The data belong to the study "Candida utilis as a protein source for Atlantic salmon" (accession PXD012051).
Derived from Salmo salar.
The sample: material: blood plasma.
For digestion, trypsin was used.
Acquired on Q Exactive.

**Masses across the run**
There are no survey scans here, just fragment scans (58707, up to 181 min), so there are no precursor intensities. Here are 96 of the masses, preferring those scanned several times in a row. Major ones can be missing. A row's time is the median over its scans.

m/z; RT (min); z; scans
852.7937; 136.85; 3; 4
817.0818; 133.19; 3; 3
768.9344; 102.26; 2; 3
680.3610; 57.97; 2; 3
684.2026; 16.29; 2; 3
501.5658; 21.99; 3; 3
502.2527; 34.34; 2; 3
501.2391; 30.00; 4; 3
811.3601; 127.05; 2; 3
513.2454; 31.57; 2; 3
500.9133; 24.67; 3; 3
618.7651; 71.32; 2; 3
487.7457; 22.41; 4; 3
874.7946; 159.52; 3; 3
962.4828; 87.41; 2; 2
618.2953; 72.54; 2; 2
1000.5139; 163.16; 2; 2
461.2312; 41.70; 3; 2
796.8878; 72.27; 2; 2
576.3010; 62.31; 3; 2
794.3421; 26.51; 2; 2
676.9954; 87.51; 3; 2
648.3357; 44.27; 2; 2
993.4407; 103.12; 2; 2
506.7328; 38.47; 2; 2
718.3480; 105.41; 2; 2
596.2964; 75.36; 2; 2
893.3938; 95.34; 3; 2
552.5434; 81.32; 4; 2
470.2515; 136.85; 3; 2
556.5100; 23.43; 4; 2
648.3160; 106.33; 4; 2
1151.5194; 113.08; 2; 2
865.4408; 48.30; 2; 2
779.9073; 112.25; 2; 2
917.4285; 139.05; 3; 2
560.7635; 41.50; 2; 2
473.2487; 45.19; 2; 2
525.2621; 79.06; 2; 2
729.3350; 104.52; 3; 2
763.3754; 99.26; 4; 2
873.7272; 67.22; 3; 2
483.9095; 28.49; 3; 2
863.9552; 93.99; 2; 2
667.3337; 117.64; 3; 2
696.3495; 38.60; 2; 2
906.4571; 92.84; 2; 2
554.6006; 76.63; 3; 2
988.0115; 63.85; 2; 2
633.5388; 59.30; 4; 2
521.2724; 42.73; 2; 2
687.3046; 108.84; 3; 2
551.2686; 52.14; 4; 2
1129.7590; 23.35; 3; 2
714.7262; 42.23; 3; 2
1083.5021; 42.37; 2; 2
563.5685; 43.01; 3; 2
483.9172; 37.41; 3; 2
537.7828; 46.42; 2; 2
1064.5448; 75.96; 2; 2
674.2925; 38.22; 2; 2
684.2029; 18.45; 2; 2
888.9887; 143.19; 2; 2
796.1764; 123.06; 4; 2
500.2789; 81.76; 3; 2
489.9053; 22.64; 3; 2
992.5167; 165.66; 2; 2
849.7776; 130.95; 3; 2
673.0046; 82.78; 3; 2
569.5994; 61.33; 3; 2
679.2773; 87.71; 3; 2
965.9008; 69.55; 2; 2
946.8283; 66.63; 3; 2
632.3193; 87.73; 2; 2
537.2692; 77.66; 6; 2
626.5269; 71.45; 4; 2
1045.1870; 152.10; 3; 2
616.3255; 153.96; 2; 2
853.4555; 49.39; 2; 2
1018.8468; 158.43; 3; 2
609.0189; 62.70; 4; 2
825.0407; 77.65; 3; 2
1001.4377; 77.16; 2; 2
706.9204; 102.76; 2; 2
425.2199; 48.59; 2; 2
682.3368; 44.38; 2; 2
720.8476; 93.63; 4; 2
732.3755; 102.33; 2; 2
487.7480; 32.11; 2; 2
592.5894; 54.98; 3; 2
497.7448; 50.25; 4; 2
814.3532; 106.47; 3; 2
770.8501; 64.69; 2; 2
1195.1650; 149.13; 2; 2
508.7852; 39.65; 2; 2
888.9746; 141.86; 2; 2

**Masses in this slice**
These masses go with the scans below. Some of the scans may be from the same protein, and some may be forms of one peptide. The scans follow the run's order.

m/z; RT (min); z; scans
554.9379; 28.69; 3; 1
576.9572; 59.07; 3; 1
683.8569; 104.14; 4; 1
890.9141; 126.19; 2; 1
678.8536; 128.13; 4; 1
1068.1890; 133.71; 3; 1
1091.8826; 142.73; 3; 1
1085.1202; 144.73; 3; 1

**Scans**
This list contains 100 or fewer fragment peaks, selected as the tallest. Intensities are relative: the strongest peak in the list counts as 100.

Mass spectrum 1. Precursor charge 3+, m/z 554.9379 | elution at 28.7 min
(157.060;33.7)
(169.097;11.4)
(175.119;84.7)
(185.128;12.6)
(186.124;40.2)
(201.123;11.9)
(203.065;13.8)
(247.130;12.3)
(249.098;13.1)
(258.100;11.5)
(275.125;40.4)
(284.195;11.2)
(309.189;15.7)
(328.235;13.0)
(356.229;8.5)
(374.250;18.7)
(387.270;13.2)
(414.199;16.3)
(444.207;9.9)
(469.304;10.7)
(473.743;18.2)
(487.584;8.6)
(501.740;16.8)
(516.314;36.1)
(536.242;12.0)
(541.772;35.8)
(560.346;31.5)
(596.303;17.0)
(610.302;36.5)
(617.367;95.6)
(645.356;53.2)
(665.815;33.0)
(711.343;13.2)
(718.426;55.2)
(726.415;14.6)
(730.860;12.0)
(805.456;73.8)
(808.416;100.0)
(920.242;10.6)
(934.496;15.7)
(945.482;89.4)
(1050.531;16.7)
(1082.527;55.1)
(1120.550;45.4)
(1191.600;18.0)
Match: SDIQHHHYEELVR (secure, 99%)
Interpreted peaks:
- y1, 175.119
- y3, 387.270
- y4, 516.314
- y5, 645.356
- y6, 808.416
- y7, 945.482
- y8, 1082.527
- y8(2+), 541.772
- y9(2+), 610.302
- y11(3+), 487.584
- b2, 203.065
- b4, 444.207
- y10-NH3(2+), 665.815
- internal HH-CO, 247.130
- internal HH, 275.125

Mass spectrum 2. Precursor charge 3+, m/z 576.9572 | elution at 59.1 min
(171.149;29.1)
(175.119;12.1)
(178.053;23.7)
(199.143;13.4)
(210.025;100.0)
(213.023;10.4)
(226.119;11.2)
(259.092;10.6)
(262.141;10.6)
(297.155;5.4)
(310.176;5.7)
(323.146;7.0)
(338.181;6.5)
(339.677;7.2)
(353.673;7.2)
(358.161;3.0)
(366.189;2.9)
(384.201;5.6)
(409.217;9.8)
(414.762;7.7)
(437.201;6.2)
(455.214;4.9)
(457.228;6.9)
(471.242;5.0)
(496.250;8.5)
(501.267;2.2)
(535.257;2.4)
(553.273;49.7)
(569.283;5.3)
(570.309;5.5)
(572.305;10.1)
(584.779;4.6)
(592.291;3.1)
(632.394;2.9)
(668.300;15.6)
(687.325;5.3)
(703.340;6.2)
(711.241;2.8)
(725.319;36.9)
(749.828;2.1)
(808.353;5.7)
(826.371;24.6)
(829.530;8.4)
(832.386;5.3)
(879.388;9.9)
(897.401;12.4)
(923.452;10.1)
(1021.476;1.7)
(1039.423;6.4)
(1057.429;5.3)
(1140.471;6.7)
Match: NAHVFHVTDFNAIDK picked at isotope +1 (favoured, 75%)
Interpreted peaks:
- y2, 262.141
- y8, 923.452
- b3, 323.146
- b5, 569.283
- b6(2+), 353.673
- b9, 1021.476
- b10(2+), 584.779

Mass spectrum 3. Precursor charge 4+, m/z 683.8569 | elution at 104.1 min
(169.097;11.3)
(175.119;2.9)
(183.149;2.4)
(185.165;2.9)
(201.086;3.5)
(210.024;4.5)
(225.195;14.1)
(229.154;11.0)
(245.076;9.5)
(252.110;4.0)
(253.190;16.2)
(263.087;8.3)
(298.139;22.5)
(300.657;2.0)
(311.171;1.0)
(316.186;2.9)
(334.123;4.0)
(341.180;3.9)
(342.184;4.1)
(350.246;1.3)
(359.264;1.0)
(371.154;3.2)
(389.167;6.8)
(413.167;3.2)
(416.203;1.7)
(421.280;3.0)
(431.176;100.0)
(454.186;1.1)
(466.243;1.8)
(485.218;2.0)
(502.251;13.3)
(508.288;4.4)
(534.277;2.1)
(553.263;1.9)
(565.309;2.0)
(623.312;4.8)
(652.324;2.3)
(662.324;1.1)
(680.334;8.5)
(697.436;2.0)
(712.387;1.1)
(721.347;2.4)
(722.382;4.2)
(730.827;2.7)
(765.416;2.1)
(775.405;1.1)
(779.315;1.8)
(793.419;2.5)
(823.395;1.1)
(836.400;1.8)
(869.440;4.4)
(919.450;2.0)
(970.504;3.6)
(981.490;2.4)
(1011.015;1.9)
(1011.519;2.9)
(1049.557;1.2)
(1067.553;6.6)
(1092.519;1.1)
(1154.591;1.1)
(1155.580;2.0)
Match: NHHLPLPDNWEHQVELETLAVIK (probable, 90%)
Interpreted peaks:
- y3, 359.264
- y17(2+), 1011.015
- y18(2+), 1067.553
- b2, 252.110
- b3, 389.167
- b4, 502.251
- b6, 712.387
- b3-H2O, 371.154
- b4-NH3, 485.218
- y17(2+) M+1, 1011.519

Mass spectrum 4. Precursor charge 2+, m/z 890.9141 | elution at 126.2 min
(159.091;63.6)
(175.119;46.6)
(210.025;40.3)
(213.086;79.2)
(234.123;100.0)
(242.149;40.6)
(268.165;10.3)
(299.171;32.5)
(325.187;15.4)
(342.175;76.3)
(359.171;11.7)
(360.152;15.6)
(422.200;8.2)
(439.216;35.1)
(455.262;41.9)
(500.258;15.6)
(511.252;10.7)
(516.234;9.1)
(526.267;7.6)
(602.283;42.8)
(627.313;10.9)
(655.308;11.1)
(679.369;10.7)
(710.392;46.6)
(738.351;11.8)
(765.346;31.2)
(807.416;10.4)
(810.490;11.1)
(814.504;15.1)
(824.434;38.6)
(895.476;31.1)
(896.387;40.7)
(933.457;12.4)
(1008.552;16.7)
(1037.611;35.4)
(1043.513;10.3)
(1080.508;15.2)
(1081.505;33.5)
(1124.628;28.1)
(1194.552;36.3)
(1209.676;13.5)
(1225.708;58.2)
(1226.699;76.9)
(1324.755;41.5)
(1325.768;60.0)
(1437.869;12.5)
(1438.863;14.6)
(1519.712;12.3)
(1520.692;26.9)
Match: NFPDLNALMYYYEK (secure, 99%)
Interpreted peaks:
- y3, 439.216
- y4, 602.283
- y5, 765.346
- y6, 896.387
- y8, 1080.508
- y9, 1194.552
- y12, 1519.712
- b3, 359.171
- a2, 234.123
- internal LNA, 299.171
- internal PDLNA, 511.252

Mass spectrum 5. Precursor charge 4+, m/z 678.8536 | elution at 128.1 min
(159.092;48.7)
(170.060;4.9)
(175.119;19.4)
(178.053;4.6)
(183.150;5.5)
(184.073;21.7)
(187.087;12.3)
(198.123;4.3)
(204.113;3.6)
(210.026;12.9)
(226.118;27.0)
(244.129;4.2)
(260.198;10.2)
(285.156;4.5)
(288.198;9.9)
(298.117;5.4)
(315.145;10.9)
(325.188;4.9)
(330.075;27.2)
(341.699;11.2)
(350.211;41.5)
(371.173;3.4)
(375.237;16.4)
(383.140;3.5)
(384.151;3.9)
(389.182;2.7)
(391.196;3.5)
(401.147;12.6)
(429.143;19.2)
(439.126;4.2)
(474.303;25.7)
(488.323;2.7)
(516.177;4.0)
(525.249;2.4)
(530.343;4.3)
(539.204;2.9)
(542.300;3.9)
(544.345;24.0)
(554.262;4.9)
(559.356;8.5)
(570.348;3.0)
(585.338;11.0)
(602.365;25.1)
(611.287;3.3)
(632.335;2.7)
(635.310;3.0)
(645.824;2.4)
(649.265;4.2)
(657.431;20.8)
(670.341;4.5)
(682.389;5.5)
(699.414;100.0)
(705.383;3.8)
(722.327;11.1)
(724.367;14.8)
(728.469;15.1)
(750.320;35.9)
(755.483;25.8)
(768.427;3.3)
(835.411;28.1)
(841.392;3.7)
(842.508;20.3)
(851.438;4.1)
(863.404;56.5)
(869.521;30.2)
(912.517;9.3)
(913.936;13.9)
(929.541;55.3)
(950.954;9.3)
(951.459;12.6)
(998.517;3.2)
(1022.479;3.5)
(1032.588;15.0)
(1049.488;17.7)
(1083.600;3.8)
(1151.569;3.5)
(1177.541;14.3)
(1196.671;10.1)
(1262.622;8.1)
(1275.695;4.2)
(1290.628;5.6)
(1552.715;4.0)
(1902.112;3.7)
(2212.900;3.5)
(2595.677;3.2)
Match: REDWYLWQIFDKYGIPQVSIR (secure, 99%)
Interpreted peaks:
- y1, 175.119
- y2, 288.198
- y3, 375.237
- y4, 474.303
- y5, 602.365
- y6, 699.414
- y6(2+), 350.211
- y8, 869.521
- y9, 1032.588
- y11, 1275.695
- y13(2+), 768.427
- b5, 750.320
- b6, 863.404
- b7, 1049.488
- b7(2+), 525.249
- b8, 1177.541
- b9, 1290.628
- b9(2+), 645.824
- b11, 1552.715
- b14(2+), 950.954
- y5-NH3, 585.338
- y6-NH3, 682.389
- y6-NH3(2+), 341.699
- b3-NH3, 384.151
- b13-NH3(2+), 913.936
- a5, 722.327
- a6, 835.411
- internal PQ-CO, 198.123
- internal PQ, 226.118
- internal DK, 244.129
- internal WQ, 315.145
- internal PQV, 325.188
- internal FDK, 391.196
- internal FDKY, 554.262
- imm W, 159.092
- b14(2+) M+1, 951.459

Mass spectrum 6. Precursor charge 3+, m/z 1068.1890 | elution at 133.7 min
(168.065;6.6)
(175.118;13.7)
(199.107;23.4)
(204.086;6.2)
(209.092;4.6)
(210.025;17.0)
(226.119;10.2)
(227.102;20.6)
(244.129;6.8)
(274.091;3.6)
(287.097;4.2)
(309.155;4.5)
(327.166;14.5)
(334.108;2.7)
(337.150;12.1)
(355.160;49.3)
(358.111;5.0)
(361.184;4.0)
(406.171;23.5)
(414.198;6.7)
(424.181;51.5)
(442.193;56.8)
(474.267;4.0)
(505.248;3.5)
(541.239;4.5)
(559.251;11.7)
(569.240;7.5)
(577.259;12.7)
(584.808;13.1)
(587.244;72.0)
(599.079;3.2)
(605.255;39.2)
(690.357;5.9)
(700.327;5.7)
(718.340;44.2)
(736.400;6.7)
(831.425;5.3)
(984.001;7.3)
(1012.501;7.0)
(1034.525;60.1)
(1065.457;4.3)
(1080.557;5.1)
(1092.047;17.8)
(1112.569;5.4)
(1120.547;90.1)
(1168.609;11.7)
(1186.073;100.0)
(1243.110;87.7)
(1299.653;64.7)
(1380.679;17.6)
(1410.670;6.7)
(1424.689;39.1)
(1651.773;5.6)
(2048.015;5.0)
Match: GDPGNPGLPGFSGPKGPSGPAGPVGPEGKQGMSGR picked at isotope +2 (uncertain, 55%); alternatively GDPGN(deam)PGLPGFSGPKGPSGPAGPVGPEGKQGMSGR picked at isotope +1 (outside chance, 5%)
Interpreted peaks (best match):
- y1, 175.118
- y13, 1299.653
- y22, 2048.015
- y30(2+), 1380.679
- b16(2+), 718.340
- y15-NH3, 1410.670
- y18-NH3, 1651.773

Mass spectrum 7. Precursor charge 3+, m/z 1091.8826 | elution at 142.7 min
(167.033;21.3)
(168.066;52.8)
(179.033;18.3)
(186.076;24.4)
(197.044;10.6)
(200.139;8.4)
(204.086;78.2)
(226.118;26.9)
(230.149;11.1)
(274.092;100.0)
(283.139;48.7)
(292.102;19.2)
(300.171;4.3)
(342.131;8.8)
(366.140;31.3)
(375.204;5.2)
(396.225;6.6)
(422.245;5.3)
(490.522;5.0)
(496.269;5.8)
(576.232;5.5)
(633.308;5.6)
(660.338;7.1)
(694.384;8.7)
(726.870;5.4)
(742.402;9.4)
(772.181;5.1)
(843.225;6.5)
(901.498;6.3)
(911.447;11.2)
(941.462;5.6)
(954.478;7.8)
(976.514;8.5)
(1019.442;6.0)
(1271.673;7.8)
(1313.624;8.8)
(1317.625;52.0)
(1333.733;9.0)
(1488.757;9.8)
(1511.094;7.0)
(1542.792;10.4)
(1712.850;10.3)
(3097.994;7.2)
Match: LGTMPIVQQTEDVFPQGLPDEYAFVTTFK picked at isotope +2 (uncertain, 60%)
Interpreted peaks:
- y4, 496.269
- y6, 742.402
- y8, 976.514
- y11, 1317.625
- y15, 1712.850
- b12, 1313.624
- b7-H2O, 694.384

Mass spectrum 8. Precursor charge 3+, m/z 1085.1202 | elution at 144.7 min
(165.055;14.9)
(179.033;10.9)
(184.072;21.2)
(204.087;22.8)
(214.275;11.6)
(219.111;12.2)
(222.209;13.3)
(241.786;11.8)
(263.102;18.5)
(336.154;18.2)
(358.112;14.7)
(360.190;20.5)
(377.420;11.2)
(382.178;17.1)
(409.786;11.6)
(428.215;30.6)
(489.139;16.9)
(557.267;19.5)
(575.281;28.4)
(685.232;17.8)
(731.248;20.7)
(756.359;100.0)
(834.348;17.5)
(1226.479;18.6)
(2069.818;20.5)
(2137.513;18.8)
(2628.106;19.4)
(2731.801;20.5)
Match: unassigned

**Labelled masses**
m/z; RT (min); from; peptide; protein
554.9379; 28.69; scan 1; SDIQHHHYEELVR; CBPN
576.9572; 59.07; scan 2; NAHVFHVTDFNAIDK picked at isotope +1 (uncertain); Collagen alpha-1(XXII) chain isoform X1 (A0A1S3M3L4), if the peptide is right
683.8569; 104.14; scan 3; NHHLPLPDNWEHQVELETLAVIK; CBPN
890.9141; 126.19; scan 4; NFPDLNALMYYYEK; CBPN
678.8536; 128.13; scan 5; REDWYLWQIFDKYGIPQVSIR; Collagen alpha-1(XXII) chain isoform X1 (A0A1S3M3L4)
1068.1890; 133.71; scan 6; GDPGNPGLPGFSGPKGPSGPAGPVGPEGKQGMSGR picked at isotope +2 (uncertain); Collagen alpha-1(XXII) chain isoform X1 (A0A1S3M3L4), if the peptide is right
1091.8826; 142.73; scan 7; LGTMPIVQQTEDVFPQGLPDEYAFVTTFK picked at isotope +2 (uncertain); Collagen alpha-1(XXII) chain isoform X1 (A0A1S3M3L4), if the peptide is right
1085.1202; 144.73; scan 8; not assigned; -

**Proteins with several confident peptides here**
- Scans 1, 3 and 4: 3 peptides of Carboxypeptidase E (CBPN, B5X1N1). These scans cover residues 25-37, 166-179 and 184-206 of its 448 residues.